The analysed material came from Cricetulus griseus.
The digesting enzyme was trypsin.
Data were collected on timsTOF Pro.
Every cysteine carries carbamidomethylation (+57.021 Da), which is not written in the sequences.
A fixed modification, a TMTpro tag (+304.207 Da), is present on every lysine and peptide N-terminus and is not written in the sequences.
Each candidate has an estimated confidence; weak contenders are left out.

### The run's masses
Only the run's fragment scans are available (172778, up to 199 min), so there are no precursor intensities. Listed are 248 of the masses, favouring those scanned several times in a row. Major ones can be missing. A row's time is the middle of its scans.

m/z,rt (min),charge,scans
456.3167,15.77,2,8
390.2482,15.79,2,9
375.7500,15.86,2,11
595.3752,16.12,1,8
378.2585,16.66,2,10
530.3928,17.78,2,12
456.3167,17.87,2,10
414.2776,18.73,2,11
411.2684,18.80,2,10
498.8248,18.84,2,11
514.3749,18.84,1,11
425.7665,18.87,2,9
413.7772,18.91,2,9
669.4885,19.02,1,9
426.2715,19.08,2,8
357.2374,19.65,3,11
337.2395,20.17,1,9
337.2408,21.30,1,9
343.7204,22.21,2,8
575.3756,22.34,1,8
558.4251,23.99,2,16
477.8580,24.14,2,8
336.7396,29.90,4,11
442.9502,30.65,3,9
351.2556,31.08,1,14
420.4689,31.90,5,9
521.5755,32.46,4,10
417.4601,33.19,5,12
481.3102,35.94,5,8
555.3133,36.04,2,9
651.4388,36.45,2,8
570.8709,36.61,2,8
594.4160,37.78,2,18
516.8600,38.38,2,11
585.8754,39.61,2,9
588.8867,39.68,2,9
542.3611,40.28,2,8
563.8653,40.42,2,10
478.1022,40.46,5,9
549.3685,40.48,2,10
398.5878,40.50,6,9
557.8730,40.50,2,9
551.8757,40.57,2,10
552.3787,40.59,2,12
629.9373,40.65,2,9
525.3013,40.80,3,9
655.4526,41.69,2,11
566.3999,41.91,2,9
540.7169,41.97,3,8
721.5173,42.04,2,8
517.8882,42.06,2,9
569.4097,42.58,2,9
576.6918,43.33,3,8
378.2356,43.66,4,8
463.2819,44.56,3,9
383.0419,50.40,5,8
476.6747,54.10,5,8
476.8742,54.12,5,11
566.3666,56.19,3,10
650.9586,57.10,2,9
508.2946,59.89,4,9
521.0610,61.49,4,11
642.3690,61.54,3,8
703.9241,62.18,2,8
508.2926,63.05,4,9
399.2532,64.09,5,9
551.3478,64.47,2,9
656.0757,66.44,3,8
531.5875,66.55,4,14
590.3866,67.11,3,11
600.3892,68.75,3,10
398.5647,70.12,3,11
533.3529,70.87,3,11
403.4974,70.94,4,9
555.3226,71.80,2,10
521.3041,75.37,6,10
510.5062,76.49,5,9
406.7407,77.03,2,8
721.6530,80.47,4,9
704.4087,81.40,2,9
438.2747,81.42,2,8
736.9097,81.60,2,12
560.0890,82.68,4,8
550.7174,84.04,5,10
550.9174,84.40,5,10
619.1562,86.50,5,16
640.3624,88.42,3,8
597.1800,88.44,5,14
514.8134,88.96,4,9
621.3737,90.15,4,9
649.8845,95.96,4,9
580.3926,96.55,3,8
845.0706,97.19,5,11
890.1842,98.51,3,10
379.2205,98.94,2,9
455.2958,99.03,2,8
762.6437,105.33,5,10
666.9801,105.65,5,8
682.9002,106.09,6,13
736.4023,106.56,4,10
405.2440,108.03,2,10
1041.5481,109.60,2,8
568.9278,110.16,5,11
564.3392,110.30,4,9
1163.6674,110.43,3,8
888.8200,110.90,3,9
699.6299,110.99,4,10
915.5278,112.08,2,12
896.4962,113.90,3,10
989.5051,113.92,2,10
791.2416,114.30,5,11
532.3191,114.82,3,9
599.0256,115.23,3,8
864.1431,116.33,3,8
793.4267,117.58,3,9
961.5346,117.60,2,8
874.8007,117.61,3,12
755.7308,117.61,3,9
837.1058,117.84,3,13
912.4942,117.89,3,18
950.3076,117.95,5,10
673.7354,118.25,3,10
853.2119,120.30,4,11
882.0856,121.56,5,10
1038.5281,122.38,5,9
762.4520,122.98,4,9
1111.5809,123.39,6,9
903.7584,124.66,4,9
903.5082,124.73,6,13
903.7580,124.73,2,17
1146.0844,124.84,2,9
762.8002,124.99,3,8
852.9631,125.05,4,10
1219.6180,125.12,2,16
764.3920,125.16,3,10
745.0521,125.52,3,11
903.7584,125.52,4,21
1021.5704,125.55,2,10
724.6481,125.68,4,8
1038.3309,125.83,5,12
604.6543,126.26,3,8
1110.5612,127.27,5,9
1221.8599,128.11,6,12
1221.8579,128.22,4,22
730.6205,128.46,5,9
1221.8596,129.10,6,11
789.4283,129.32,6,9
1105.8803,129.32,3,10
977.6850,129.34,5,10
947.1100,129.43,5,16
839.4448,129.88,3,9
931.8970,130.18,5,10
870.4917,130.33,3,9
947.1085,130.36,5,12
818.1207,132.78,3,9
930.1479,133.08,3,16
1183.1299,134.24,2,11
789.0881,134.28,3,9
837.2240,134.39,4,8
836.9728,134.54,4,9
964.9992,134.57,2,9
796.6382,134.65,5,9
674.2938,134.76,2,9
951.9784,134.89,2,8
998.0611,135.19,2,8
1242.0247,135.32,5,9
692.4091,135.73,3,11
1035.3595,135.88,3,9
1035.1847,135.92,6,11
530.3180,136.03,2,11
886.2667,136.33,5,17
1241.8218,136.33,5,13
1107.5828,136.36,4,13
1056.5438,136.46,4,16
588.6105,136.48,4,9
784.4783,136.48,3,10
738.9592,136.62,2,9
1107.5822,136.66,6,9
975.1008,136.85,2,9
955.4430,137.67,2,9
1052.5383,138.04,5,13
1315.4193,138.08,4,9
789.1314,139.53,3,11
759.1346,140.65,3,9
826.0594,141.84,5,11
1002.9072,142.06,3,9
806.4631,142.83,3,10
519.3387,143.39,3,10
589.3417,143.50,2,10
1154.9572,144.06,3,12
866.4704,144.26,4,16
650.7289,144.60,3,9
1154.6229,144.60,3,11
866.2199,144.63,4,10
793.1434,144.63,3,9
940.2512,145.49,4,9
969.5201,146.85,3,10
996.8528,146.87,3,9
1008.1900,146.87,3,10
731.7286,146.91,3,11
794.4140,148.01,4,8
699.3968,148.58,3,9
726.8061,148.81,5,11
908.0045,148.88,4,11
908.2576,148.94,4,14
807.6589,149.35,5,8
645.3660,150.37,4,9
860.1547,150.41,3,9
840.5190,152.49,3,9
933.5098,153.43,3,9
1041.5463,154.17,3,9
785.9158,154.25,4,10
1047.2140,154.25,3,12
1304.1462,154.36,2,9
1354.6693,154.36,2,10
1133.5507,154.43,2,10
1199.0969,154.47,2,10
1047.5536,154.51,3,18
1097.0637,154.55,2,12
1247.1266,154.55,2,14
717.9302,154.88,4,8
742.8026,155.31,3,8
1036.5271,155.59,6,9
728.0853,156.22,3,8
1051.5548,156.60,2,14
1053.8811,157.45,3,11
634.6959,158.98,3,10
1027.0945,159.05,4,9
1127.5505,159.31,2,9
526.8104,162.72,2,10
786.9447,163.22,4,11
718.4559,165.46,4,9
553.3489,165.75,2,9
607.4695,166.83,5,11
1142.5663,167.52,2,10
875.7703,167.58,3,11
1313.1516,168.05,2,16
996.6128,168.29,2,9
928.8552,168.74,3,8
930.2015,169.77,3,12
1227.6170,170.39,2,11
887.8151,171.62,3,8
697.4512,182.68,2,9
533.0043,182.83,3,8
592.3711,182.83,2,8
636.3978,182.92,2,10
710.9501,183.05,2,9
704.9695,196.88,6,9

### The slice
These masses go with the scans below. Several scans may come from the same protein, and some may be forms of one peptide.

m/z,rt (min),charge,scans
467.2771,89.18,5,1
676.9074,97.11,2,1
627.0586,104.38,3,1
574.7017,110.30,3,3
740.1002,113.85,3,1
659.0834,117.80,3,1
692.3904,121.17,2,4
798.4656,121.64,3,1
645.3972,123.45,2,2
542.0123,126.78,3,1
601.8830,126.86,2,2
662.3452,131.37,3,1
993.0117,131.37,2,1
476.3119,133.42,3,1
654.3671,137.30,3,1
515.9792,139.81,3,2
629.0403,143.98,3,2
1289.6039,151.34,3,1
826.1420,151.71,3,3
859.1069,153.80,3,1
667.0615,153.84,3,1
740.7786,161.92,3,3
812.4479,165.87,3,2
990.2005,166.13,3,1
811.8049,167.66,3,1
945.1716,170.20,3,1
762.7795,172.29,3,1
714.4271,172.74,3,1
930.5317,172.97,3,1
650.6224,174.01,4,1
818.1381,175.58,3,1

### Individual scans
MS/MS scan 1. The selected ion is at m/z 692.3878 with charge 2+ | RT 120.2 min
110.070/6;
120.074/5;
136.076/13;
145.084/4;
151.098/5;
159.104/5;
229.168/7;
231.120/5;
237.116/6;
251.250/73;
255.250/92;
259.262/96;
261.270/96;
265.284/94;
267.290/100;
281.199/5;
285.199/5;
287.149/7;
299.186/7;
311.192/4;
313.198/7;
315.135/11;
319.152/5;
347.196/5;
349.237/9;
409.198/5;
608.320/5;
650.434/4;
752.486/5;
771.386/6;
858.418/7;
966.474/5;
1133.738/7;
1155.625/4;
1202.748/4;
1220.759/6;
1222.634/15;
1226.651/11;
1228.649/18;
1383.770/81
Candidates, best first:
#1 LMTMESVIR: 60%
#2 other: 40%
Labelled peaks: 966.474: y8, 1383.770: p

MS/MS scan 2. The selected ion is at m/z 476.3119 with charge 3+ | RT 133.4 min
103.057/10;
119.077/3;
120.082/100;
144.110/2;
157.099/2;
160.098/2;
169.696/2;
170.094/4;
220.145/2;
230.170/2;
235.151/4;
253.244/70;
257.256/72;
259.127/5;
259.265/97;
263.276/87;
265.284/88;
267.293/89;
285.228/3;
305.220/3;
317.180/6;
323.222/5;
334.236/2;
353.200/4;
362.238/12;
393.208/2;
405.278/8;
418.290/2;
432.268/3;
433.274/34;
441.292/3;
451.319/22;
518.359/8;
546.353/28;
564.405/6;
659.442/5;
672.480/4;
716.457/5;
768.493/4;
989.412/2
Candidates, best first:
#1 GAIIGFLK: 99%
Labelled peaks: 451.319: y1 +K, 564.405: y2 +L, 768.493: y4 +GF, 441.292: y5(2+) +I, 362.238: b1 +G, 433.274: b2 +A, 546.353: b3 +I, 659.442: b4 +I, 716.457: b5 +G, 334.236: a1, 405.278: a2, 518.359: a3, 120.082: F immonium

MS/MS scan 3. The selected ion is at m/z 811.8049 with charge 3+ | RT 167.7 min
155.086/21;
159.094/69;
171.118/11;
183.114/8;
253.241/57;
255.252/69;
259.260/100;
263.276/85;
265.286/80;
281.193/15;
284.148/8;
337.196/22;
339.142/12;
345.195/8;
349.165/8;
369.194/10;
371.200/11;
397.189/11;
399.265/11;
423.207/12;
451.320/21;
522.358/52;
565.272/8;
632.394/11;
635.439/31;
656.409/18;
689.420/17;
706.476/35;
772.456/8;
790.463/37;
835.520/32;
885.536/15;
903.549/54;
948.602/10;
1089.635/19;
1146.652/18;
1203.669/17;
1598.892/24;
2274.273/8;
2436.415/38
Candidates, best first:
#1 DVLGTLWGGPANLEAIAK: 99%
Labelled peaks: 451.320: y1 +K, 522.358: y2 +A, 635.439: y3 +I, 706.476: y4 +A, 835.520: y5 +E, 948.602: y6 +L, 632.394: b3 +DVL, 689.420: b4 +G, 790.463: b5 +T, 903.549: b6 +L, 1089.635: b7 +W, 1146.652: b8 +G, 1203.669: b9 +G, 1598.892: b13, 772.456: b5-H2O, 885.536: b6-H2O, 159.094: W immonium

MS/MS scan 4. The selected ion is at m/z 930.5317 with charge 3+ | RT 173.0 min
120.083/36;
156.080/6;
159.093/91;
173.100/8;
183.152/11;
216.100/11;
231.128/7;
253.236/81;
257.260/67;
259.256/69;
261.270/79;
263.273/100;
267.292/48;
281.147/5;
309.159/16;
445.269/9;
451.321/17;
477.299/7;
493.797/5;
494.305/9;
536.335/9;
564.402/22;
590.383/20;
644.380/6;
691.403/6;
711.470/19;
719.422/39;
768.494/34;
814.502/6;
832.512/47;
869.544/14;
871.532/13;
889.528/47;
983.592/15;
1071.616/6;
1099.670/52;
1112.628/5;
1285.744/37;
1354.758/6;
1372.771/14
Candidates, best first:
#1 TAIELGPLWSSSLFNTGFLK: 99%
Labelled peaks: 451.321: y1 +K, 564.402: y2 +L, 711.470: y3 +F, 768.494: y4 +G, 869.544: y5 +T, 983.592: y6 +N, 477.299: b2 +TA, 590.383: b3 +I, 719.422: b4 +E, 832.512: b5 +L, 889.528: b6 +G, 1099.670: b8 +PL, 1285.744: b9 +W, 1372.771: b10 +S, 1112.628: y7-H2O, 814.502: b5-H2O, 871.532: b6-H2O, 1354.758: b10-H2O, 216.100: internal-NT, 120.083: F immonium, 159.093: W immonium

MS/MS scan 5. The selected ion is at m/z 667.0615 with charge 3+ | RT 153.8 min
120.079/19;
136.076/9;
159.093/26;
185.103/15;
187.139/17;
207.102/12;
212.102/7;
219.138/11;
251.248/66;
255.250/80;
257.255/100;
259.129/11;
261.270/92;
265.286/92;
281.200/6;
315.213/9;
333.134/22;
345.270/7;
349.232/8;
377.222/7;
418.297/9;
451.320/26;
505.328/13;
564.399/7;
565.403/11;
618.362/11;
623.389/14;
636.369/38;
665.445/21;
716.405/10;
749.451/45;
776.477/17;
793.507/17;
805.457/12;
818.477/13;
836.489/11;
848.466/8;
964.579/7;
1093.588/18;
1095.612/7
Candidates, best first:
#1 LSMLSQEIQTLK: 99%
Labelled peaks: 451.320: y1 +K, 564.399: y2 +L, 665.445: y3 +T, 793.507: y4 +Q, 418.297: b1 +L, 505.328: b2 +S, 636.369: b3 +M, 749.451: b4 +L, 836.489: b5 +S, 1093.588: b7 +QE, 776.477: y4-NH3, 618.362: b3-H2O, 818.477: b5-H2O

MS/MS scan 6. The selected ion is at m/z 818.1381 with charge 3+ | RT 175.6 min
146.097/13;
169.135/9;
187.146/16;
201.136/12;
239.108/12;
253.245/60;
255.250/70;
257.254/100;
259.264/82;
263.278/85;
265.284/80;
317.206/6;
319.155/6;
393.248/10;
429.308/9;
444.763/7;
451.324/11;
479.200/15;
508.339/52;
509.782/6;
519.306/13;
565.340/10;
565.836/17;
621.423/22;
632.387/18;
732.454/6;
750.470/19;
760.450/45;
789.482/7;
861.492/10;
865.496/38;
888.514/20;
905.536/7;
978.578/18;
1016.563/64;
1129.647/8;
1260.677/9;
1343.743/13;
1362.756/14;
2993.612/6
Candidates, best first:
#1 VDLQQQIMTILDELGK: 99%
Labelled peaks: 451.324: y1 +K, 508.339: y2 +G, 621.423: y3 +L, 750.470: y4 +E, 865.496: y5 +D, 978.578: y6 +L, 519.306: b2 +VD, 632.387: b3 +L, 760.450: b4 +Q, 888.514: b5 +Q, 1016.563: b6 +Q, 1129.647: b7 +I, 1260.677: b8 +M, 732.454: y4-H2O, 1343.743: b9-H2O

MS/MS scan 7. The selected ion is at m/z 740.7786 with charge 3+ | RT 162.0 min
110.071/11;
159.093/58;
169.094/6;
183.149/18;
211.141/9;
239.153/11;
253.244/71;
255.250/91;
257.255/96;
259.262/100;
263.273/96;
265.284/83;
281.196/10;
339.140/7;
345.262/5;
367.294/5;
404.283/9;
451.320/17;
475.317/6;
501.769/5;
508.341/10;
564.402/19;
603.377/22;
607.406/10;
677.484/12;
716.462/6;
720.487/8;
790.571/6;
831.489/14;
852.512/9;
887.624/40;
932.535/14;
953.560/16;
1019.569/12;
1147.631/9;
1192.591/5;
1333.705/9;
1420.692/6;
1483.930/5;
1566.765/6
Candidates, best first:
#1 VAQLDTSQWPLLLK: 99%
Labelled peaks: 451.320: y1 +K, 564.402: y2 +L, 677.484: y3 +L, 790.571: y4 +L, 887.624: y5 +P, 404.283: b1 +V, 475.317: b2 +A, 603.377: b3 +Q, 716.462: b4 +L, 831.489: b5 +D, 932.535: b6 +T, 1019.569: b7 +S, 1147.631: b8 +Q, 1333.705: b9 +W, 159.093: W immonium

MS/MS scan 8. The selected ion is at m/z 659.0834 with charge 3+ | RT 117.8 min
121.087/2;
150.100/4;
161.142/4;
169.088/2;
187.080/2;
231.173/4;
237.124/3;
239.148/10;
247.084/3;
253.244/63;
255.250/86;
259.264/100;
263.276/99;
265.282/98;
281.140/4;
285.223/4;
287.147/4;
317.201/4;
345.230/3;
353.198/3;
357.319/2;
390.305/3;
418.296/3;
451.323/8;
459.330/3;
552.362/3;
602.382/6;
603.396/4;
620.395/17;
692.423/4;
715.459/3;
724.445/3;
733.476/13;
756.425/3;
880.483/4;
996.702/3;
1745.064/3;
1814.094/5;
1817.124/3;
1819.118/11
Candidates, best first:
#1 IEGFEVLKK: 90%
Labelled peaks: 451.323: y1 +K, 996.702: y3 +LK, 418.296: b1 +I, 880.483: b5, 390.305: a1

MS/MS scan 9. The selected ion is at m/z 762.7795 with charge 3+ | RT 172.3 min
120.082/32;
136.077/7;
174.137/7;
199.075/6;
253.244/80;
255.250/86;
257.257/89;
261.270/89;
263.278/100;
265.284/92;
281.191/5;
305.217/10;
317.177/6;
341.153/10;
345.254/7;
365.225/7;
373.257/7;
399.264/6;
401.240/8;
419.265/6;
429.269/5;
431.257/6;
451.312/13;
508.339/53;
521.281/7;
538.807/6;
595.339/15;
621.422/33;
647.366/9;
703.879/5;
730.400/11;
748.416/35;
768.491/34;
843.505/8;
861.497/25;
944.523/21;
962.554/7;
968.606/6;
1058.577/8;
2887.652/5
Candidates, best first:
#1 NIDTLTNLESLFLGK: 99%
Labelled peaks: 508.339: y2 +GK, 621.422: y3 +L, 768.491: y4 +F, 968.606: y6 +SL, 647.366: b3 +NID, 748.416: b4 +T, 861.497: b5 +L, 962.554: b6 +T, 730.400: b4-H2O, 1058.577: b7-H2O, 120.082: F immonium

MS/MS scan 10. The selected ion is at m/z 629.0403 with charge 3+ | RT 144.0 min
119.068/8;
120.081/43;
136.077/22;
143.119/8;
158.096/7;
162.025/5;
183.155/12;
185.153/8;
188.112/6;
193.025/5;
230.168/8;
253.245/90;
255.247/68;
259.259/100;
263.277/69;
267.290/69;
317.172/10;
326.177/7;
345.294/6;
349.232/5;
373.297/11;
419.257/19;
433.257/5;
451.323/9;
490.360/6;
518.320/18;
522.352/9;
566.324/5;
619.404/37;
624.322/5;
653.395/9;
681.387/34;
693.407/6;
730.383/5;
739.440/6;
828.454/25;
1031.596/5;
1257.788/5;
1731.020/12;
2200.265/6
Candidates, best first:
#1 NVYFPLDIPAK: 99%
Labelled peaks: 451.323: y1 +K, 522.352: y2 +A, 619.404: y3 +P, 419.257: b1 +N, 518.320: b2 +V, 681.387: b3 +Y, 828.454: b4 +F, 653.395: a3, 120.081: F immonium, 136.077: Y immonium

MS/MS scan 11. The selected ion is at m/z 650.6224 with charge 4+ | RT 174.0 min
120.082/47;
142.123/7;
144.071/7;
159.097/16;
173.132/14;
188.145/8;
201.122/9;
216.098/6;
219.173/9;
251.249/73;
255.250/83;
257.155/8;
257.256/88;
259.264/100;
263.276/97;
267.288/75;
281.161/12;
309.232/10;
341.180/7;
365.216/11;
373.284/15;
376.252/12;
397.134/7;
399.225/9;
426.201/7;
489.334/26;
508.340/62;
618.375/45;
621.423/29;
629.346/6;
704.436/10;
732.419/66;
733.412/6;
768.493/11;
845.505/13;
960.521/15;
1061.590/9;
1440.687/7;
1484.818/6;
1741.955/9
Compared with scan 9, this peptide measures about 313.14 Da heavier. The peaks in common include scan 9's y2, y3 and y4. Moved by the same mass: that scan's b3 to 960.521 (b6 here).
Candidates, best first:
#1 AIENIDTLTNLESLFLGK: 99%
Labelled peaks: 508.340: y2 +GK, 621.423: y3 +L, 768.493: y4 +F, 376.252: b1 +A, 489.334: b2 +I, 618.375: b3 +E, 732.419: b4 +N, 845.505: b5 +I, 960.521: b6 +D, 1061.590: b7 +T, 1484.818: b11-H2O, 120.082: F immonium

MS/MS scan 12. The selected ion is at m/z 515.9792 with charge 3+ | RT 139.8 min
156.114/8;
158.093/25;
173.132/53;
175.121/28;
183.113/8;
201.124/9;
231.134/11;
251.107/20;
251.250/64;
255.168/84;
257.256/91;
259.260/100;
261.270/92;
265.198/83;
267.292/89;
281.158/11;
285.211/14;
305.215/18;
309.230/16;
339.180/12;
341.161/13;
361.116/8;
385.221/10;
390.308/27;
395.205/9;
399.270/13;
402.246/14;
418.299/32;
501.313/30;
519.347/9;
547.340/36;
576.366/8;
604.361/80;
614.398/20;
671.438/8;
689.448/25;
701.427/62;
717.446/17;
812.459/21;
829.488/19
Candidates, best first:
#1 IEGLQSLVNLR: 99%
Labelled peaks: 175.121: y1 +R, 402.246: y3 +NL, 501.313: y4 +V, 614.398: y5 +L, 701.427: y6 +S, 829.488: y7 +Q, 418.299: b1 +I, 547.340: b2 +E, 604.361: b3 +G, 717.446: b4 +L, 158.093: y1-NH3, 385.221: y3-NH3, 812.459: y7-NH3, 519.347: a2, 576.366: a3, 689.448: a4, 305.215: tag ion

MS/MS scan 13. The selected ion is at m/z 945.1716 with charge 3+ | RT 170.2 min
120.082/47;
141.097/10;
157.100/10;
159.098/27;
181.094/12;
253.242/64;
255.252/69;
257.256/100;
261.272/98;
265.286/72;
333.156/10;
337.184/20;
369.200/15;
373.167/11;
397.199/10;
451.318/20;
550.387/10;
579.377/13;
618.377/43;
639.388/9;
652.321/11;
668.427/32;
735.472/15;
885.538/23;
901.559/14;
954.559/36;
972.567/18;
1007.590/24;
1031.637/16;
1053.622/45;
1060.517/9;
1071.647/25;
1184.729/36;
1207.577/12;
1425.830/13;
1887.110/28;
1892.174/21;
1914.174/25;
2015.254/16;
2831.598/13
Candidates, best first:
#1 MDTPIESFPTAFAISWGQVK: 60%
#2 other: 40%
Labelled peaks: 451.318: y1 +K, 550.387: y2 +V, 735.472: y4 +GQ, 652.321: b3 +MDT, 1060.517: b7-H2O, 1207.577: b8-H2O, 120.082: F immonium

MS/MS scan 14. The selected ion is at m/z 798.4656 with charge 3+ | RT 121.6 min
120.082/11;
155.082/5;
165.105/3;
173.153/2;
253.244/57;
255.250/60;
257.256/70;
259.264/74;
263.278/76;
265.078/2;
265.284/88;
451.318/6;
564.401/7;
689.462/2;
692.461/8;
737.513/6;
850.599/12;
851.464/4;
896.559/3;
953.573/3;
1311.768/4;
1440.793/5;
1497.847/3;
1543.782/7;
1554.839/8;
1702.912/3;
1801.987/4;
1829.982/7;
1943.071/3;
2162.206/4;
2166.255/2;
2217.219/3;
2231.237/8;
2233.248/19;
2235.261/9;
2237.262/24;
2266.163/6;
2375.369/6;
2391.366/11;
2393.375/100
Candidates, best first:
#1 KIPGFCEGGFQIK: 90%
Labelled peaks: 451.318: y1 +K, 564.401: y2 +I, 692.461: y3 +Q, 896.559: y5 +GF, 953.573: y6 +G, 1543.782: y11, 737.513: b1 +K, 850.599: b2 +I, 1311.768: b6, 1440.793: b7 +E, 1497.847: b8 +G, 1554.839: b9 +G, 851.464: b10(2+) +F, 1829.982: b11 +Q, 1943.071: b12 +I, 1801.987: a11, 2393.375: p, 120.082: F immonium

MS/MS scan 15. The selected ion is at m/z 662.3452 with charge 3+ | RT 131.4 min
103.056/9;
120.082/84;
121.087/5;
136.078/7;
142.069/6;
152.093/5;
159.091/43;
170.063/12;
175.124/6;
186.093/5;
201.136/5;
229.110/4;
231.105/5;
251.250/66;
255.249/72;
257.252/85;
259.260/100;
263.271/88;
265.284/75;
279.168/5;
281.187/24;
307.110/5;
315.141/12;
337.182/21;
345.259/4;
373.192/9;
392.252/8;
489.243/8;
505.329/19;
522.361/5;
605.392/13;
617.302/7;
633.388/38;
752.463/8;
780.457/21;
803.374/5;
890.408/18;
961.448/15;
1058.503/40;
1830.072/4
Candidates, best first:
#1 SLQFFPASWQGEQR: 99%
Labelled peaks: 152.093: y2(2+) +QR, 489.243: y4 +GE, 617.302: y5 +Q, 803.374: y6 +W, 890.408: y7 +S, 961.448: y8 +A, 1058.503: y9 +P, 392.252: b1 +S, 505.329: b2 +L, 633.388: b3 +Q, 780.457: b4 +F, 605.392: a3, 752.463: a4, 120.082: F immonium, 159.091: W immonium, 121.087: F immonium+i

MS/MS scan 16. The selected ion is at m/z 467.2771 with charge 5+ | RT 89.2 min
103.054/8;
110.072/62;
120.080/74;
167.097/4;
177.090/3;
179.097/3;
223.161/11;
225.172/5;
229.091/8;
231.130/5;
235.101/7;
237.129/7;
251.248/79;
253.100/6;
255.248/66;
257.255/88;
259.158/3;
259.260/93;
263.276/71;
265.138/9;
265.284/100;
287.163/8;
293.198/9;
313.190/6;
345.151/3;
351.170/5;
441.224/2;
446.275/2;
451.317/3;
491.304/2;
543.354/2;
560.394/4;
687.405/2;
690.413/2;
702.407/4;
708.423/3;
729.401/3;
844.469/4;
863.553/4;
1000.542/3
Candidates, best first: none found

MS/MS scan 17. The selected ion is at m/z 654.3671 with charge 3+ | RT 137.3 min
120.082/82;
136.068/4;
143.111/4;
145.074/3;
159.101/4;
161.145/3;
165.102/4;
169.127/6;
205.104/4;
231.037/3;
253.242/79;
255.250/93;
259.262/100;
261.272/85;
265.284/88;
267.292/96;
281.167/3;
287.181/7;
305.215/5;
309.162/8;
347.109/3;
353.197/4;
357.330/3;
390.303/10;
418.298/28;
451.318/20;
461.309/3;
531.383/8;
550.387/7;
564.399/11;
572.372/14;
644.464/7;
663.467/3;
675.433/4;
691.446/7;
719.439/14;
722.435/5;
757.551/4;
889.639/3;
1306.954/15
Against scan 14, the neutral mass is about 432.30 Da lighter. Shared peaks include scan 14's y1 and y2. Moved by the same mass: scan 14's b2 to 418.298 (b1 here).
Candidates, best first:
#1 IPGFCEGGFQIK: 90%
Labelled peaks: 451.318: y1 +K, 564.399: y2 +I, 418.298: b1 +I, 572.372: b3 +PG, 719.439: b4 +F, 675.433: y3-NH3, 390.303: a1, 691.446: a4, 120.082: F immonium, 305.215: tag ion

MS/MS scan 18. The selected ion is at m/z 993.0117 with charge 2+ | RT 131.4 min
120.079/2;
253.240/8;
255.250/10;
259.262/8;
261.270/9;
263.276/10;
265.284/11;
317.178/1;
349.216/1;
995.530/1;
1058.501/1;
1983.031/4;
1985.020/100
Candidates, best first:
#1 SLQFFPASWQGEQR: 60%
#2 other: 40%
Labelled peaks: 1058.501: y9, 1985.020: p, 120.079: F immonium

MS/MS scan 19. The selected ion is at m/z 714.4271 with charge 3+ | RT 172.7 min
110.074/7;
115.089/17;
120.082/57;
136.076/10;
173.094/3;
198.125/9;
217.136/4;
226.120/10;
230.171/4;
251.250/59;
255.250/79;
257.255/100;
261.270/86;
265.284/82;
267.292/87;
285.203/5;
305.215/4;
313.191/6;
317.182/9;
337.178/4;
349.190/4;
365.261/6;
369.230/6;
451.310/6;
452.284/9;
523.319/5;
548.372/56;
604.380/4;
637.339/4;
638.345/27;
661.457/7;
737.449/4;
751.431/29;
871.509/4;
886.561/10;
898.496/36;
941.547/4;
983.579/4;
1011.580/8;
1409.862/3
Candidates, best first:
#1 FADLFLPFPQLPK: 99%
Labelled peaks: 548.372: y2 +PK, 661.457: y3 +L, 886.561: y5 +PQ, 452.284: b1 +F, 523.319: b2 +A, 638.345: b3 +D, 751.431: b4 +L, 898.496: b5 +F, 1011.580: b6 +L, 120.082: F immonium, 305.215: tag ion

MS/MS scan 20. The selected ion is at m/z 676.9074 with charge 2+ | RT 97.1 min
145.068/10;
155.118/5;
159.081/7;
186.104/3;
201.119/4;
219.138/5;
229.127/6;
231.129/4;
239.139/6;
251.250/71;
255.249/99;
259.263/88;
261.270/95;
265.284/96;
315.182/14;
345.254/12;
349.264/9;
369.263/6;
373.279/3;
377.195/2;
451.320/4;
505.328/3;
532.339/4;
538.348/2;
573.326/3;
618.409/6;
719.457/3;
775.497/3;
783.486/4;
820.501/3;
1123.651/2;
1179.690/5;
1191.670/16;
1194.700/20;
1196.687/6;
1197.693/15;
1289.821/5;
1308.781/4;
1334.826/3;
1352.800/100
Candidates, best first:
#1 SLLTTSLSAR: 90%
Labelled peaks: 505.328: b2 +SL, 618.409: b3 +L, 719.457: b4 +T, 820.501: b5 +T, 229.127: y2-NH3, 315.182: y3-H2O, 1352.800: p

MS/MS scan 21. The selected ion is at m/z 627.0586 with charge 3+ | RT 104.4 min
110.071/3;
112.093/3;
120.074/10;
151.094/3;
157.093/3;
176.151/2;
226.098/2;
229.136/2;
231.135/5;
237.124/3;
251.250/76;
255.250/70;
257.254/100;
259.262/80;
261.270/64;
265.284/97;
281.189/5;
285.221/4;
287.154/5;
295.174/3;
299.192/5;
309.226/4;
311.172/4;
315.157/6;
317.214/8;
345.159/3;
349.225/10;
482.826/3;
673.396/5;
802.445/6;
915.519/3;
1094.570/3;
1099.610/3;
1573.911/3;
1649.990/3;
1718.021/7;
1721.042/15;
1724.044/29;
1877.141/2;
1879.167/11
Candidates, best first:
#1 INKIENIGTLR: 90%
Labelled peaks: 673.396: y6, 802.445: y7 +E, 915.519: y8 +I, 482.826: b3(2+) +INK, 1879.167: p

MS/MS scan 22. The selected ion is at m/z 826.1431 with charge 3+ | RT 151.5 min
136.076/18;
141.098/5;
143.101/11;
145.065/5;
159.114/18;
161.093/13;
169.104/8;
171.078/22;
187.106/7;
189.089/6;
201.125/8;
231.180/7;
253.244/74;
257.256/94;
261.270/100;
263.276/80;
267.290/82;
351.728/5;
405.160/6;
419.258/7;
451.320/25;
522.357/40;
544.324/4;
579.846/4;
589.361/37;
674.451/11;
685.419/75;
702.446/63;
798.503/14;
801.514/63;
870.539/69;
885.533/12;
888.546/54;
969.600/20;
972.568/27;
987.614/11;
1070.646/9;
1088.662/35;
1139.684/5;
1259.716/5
Candidates, best first:
#1 NLGIVSVTSTDISSLYAK: 99%
Labelled peaks: 451.320: y1 +K, 522.357: y2 +A, 685.419: y3 +Y, 798.503: y4 +L, 885.533: y5 +S, 972.568: y6 +S, 419.258: b1 +N, 589.361: b3 +LG, 702.446: b4 +I, 801.514: b5 +V, 888.546: b6 +S, 987.614: b7 +V, 1088.662: b8 +T, 870.539: b6-H2O, 969.600: b7-H2O, 1070.646: b8-H2O, 1259.716: b10-NH3, 674.451: a4, 159.114: internal-VS-CO, 187.106: internal-VS, 201.125: internal-VT, 405.160: internal-TSTD, 136.076: Y immonium

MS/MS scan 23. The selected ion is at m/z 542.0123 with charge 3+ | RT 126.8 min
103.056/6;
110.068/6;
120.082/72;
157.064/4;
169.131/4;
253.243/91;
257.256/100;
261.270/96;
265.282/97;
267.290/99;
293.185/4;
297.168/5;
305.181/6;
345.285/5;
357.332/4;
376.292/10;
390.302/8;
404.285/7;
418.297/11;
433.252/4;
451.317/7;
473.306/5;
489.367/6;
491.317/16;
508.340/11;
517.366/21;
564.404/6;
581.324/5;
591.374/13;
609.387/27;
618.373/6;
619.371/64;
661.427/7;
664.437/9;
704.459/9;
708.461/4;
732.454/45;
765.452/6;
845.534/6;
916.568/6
Candidates, best first:
#1 VSQLLAVTGK: 99%
Labelled peaks: 451.317: y1 +K, 508.340: y2 +G, 609.387: y3 +T, 708.461: y4 +V, 404.285: b1 +V, 491.317: b2 +S, 619.371: b3 +Q, 732.454: b4 +L, 845.534: b5 +L, 916.568: b6 +A, 473.306: b2-H2O, 376.292: a1, 591.374: a3, 704.459: a4

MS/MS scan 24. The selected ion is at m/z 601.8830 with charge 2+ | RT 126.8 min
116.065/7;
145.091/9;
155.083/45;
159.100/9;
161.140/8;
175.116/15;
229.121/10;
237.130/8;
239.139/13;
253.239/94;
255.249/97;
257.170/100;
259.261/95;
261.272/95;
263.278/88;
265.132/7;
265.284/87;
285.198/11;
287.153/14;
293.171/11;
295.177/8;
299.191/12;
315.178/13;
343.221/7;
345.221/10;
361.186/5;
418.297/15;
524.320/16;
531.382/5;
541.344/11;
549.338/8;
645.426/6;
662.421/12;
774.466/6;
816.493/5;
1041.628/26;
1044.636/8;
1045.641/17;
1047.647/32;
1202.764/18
Candidates, best first:
#1 IMLPGVLR: 90%
Labelled peaks: 175.116: y1 +R, 541.344: y5, 418.297: b1 +I, 549.338: b2 +M, 662.421: b3 +L, 816.493: b5 +PG, 524.320: y5-NH3, 1202.764: p

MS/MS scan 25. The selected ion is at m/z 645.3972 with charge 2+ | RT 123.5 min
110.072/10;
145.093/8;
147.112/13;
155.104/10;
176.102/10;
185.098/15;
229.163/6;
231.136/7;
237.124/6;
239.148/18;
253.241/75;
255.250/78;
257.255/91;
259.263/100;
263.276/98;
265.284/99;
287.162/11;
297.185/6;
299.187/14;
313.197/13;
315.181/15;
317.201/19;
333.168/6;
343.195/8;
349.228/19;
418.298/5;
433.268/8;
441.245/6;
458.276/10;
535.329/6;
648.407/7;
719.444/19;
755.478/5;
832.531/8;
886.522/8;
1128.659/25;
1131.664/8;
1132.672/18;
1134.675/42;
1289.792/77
Candidates, best first:
#1 VMLALPSVR: 90%
Labelled peaks: 458.276: y4, 755.478: y7 +LAL, 886.522: y8 +M, 535.329: b2 +VM, 648.407: b3 +L, 719.444: b4 +A, 832.531: b5 +L, 441.245: y4-NH3, 1289.792: p

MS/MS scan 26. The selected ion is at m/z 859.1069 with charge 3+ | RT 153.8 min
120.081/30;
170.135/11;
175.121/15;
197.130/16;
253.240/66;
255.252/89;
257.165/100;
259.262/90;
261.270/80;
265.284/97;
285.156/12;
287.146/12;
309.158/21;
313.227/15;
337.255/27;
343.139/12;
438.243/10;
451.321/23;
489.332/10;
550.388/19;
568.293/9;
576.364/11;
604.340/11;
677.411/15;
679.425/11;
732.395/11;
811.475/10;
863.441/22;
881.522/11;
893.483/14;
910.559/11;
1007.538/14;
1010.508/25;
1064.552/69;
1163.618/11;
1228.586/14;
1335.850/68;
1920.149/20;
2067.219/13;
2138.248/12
Candidates, best first:
#1 ALSTSENGVALSMFMQNTLTR: 99%
Labelled peaks: 175.121: y1 +R, 604.340: y5, 732.395: y6 +Q, 863.441: y7 +M, 1010.508: y8 +F, 1228.586: y10 +SM, 489.332: b2 +AL, 576.364: b3 +S, 677.411: b4 +T, 893.483: b6 +SE, 1007.538: b7 +N, 1064.552: b8 +G, 1163.618: b9 +V, 120.081: F immonium
Another precursor seems to contribute: VETGVLKPGMVVTFAPVNVTTEVK/4 at m/z 857.76, with 451.321: y1, 550.388: y2, 679.425: y3, 881.522: y5, 1335.850: b7, 1920.149: b13, 2067.219: b14, 2138.248: b15

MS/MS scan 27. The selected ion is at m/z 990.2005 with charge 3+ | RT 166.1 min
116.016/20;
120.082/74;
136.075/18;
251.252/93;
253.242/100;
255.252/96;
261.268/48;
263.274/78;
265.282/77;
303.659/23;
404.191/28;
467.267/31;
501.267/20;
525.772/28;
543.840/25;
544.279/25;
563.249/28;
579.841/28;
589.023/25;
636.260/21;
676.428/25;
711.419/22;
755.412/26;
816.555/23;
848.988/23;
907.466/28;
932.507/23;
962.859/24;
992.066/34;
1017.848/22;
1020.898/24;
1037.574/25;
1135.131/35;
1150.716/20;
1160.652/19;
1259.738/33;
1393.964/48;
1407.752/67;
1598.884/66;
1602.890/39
Candidates, best first:
#1 CASPLVLLEFQCPTPQICVK: 60%
#2 SEGQESPGSSRPGVAGLRTAAAFK: 10%
#3 other: 30%
Labelled peaks, assuming the first: 932.507: b6, 120.082: F immonium

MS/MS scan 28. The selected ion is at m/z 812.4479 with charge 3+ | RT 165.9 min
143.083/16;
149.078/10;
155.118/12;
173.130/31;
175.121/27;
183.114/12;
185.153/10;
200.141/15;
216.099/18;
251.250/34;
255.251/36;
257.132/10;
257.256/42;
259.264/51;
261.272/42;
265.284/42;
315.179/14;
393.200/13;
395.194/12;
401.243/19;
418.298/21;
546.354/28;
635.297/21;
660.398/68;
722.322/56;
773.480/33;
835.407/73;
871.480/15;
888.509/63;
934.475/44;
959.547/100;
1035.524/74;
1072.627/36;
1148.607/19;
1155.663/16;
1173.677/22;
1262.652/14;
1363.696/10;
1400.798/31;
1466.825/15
Candidates, best first:
#1 LQNLDALTNLTVLSMQSNR: 99%
Labelled peaks: 175.121: y1 +R, 635.297: y5, 722.322: y6 +S, 835.407: y7 +L, 934.475: y8 +V, 1035.524: y9 +T, 1148.607: y10 +L, 1262.652: y11 +N, 1363.696: y12 +T, 418.298: b1 +L, 546.354: b2 +Q, 660.398: b3 +N, 773.480: b4 +L, 888.509: b5 +D, 959.547: b6 +A, 1072.627: b7 +L, 1173.677: b8 +T, 1400.798: b10 +NL, 871.480: b5-NH3, 1155.663: b8-H2O, 216.099: internal-TN

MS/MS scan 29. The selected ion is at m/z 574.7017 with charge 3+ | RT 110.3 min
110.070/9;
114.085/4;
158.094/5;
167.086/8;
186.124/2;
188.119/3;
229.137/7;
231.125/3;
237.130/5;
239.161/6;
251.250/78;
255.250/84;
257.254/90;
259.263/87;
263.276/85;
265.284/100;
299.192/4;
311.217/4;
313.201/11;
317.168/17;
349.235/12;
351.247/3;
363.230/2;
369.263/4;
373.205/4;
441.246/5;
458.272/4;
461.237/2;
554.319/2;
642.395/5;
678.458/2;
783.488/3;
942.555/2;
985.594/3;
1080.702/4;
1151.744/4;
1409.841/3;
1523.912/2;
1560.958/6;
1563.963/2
Compared with scan 25, this peptide measures about 432.30 Da heavier. Shared peaks include that scan's y4. Shifted by that mass: scan 25's b3 to 1080.702 (b4 here), b4 to 1151.744 (b5 here).
Candidates, best first:
#1 KVMLALPSVR: 90%
Labelled peaks: 458.272: y4, 642.395: y6 +AL, 985.594: y9 +VML, 369.263: b1(2+) +K, 1080.702: b4 +VML, 1151.744: b5 +A, 158.094: y1-NH3, 441.246: y4-NH3

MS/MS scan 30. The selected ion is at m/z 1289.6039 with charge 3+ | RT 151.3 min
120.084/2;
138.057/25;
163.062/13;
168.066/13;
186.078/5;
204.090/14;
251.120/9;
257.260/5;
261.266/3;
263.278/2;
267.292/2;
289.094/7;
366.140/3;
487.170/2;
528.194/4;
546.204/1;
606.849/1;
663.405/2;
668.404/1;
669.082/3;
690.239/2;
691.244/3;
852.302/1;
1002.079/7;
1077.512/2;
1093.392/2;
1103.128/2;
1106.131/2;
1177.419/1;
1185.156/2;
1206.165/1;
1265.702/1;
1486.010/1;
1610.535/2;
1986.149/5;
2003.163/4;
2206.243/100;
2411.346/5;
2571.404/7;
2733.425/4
Candidates, best first: none found

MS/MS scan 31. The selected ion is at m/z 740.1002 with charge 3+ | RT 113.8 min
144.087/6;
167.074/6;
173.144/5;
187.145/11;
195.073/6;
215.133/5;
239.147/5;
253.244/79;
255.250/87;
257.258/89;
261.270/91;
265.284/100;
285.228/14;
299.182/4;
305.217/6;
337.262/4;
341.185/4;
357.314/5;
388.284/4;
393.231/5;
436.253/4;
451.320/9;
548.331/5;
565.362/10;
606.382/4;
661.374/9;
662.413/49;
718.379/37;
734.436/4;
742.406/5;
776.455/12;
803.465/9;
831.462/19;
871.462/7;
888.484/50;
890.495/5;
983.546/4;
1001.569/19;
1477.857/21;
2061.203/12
Candidates, best first:
#1 NQNGIGILTLNNPNK: 99%
Labelled peaks: 451.320: y1 +K, 565.362: y2 +N, 662.413: y3 +P, 776.455: y4 +N, 890.495: y5 +N, 718.379: b4, 831.462: b5 +I, 888.484: b6 +G, 1001.569: b7 +I, 548.331: y2-NH3, 871.462: b6-NH3, 803.465: a5

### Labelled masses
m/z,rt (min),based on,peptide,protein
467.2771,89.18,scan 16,unlabelled,-
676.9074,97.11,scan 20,SLLTTSLSAR,Echdc1
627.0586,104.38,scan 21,INKIENIGTLR,Ppp1r7
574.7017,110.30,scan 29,KVMLALPSVR,Ppp1r7
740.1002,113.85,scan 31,NQNGIGILTLNNPNK,Echdc1
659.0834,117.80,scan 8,IEGFEVLKK,Ppp1r7
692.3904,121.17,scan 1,LMTMESVIR (uncertain),"Echdc1, if the peptide is right"
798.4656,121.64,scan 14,KIPGFCEGGFQIK,Serinc3
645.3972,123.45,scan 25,VMLALPSVR,Ppp1r7
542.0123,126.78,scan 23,VSQLLAVTGK,Cbfb
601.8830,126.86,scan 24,IMLPGVLR,H/ACA ribonucleoprotein complex subunit DKC1 (A0A061HVP3)
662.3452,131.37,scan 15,SLQFFPASWQGEQR,Cbfb
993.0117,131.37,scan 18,SLQFFPASWQGEQR (uncertain),"Cbfb, if the peptide is right"
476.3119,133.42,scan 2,GAIIGFLK,Atat1
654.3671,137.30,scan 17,IPGFCEGGFQIK,Serinc3
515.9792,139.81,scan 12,IEGLQSLVNLR,Ppp1r7
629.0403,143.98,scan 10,NVYFPLDIPAK,Ahctf1
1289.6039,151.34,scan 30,unlabelled,-
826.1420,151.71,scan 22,NLGIVSVTSTDISSLYAK,Trmt1l
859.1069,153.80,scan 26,ALSTSENGVALSMFMQNTLTR,Echdc1
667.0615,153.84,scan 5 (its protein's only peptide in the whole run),LSMLSQEIQTLK,Fez2 (rests on one peptide)
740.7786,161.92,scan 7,VAQLDTSQWPLLLK,H/ACA ribonucleoprotein complex subunit DKC1 (A0A061HVP3)
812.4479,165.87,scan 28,LQNLDALTNLTVLSMQSNR,Ppp1r7
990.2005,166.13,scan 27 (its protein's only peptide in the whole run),CASPLVLLEFQCPTPQICVK (uncertain),"Slc44a2, if the peptide is right (rests on one peptide)"
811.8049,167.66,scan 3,DVLGTLWGGPANLEAIAK,Echdc1
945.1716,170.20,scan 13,MDTPIESFPTAFAISWGQVK (uncertain),"Ahctf1, if the peptide is right"
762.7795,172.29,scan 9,NIDTLTNLESLFLGK,Ppp1r7
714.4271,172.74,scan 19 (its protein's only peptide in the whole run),FADLFLPFPQLPK,Uncharacterized protein (G3IDM6) (rests on one peptide)
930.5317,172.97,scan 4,TAIELGPLWSSSLFNTGFLK,Trmt1l
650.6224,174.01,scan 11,AIENIDTLTNLESLFLGK,Ppp1r7
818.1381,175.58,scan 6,VDLQQQIMTILDELGK,Atat1

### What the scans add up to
- Scans 2 and 6: 2 peptides of Alpha-tubulin N-acetyltransferase 1 (Atat1, A0A9J7H757). These scans cover residues 88-103 and 142-149 of its 434 residues.
- Scans 3, 20, 26 and 31: 4 peptides of Ethylmalonyl-CoA decarboxylase (Echdc1, A0A9J7JDF5). These scans cover residues 15-24, 63-77, 125-145 and 287-304 of its 310 residues. Scan 1 may belong here too.
- Scans 4 and 22: 2 peptides of tRNA (guanine(27)-N(2))-dimethyltransferase (Trmt1l, A0A9J7G2V4). These scans cover residues 392-409 and 524-543 of its 734 residues.
- Scans 7 and 24: 2 peptides of H/ACA ribonucleoprotein complex subunit DKC1 (H671_xg20198, A0A061HVP3). These scans cover residues 54-67 and 325-332 of its 523 residues.
- Scans 8, 9, 11, 12, 21, 25, 28 and 29: 8 peptides of Protein phosphatase 1 regulatory subunit 7 (Ppp1r7, A0A8C2LDW2). These scans cover residues 92-100, 177-187, 201-218, 224-242, 246-256 and 343-352 of its 361 residues.
- Scans 14 and 17: 2 peptides of Serine incorporator 3 isoform X3 (Serinc3, A0A9J7GCC1). These scans cover residues 141-153 of its 546 residues.
- Scans 15 and 23: 2 peptides of Core-binding factor subunit beta (Cbfb, A0A8C2MWZ8). These scans cover residues 65-78 and 168-177 of its 182 residues. Scan 18 may belong here too.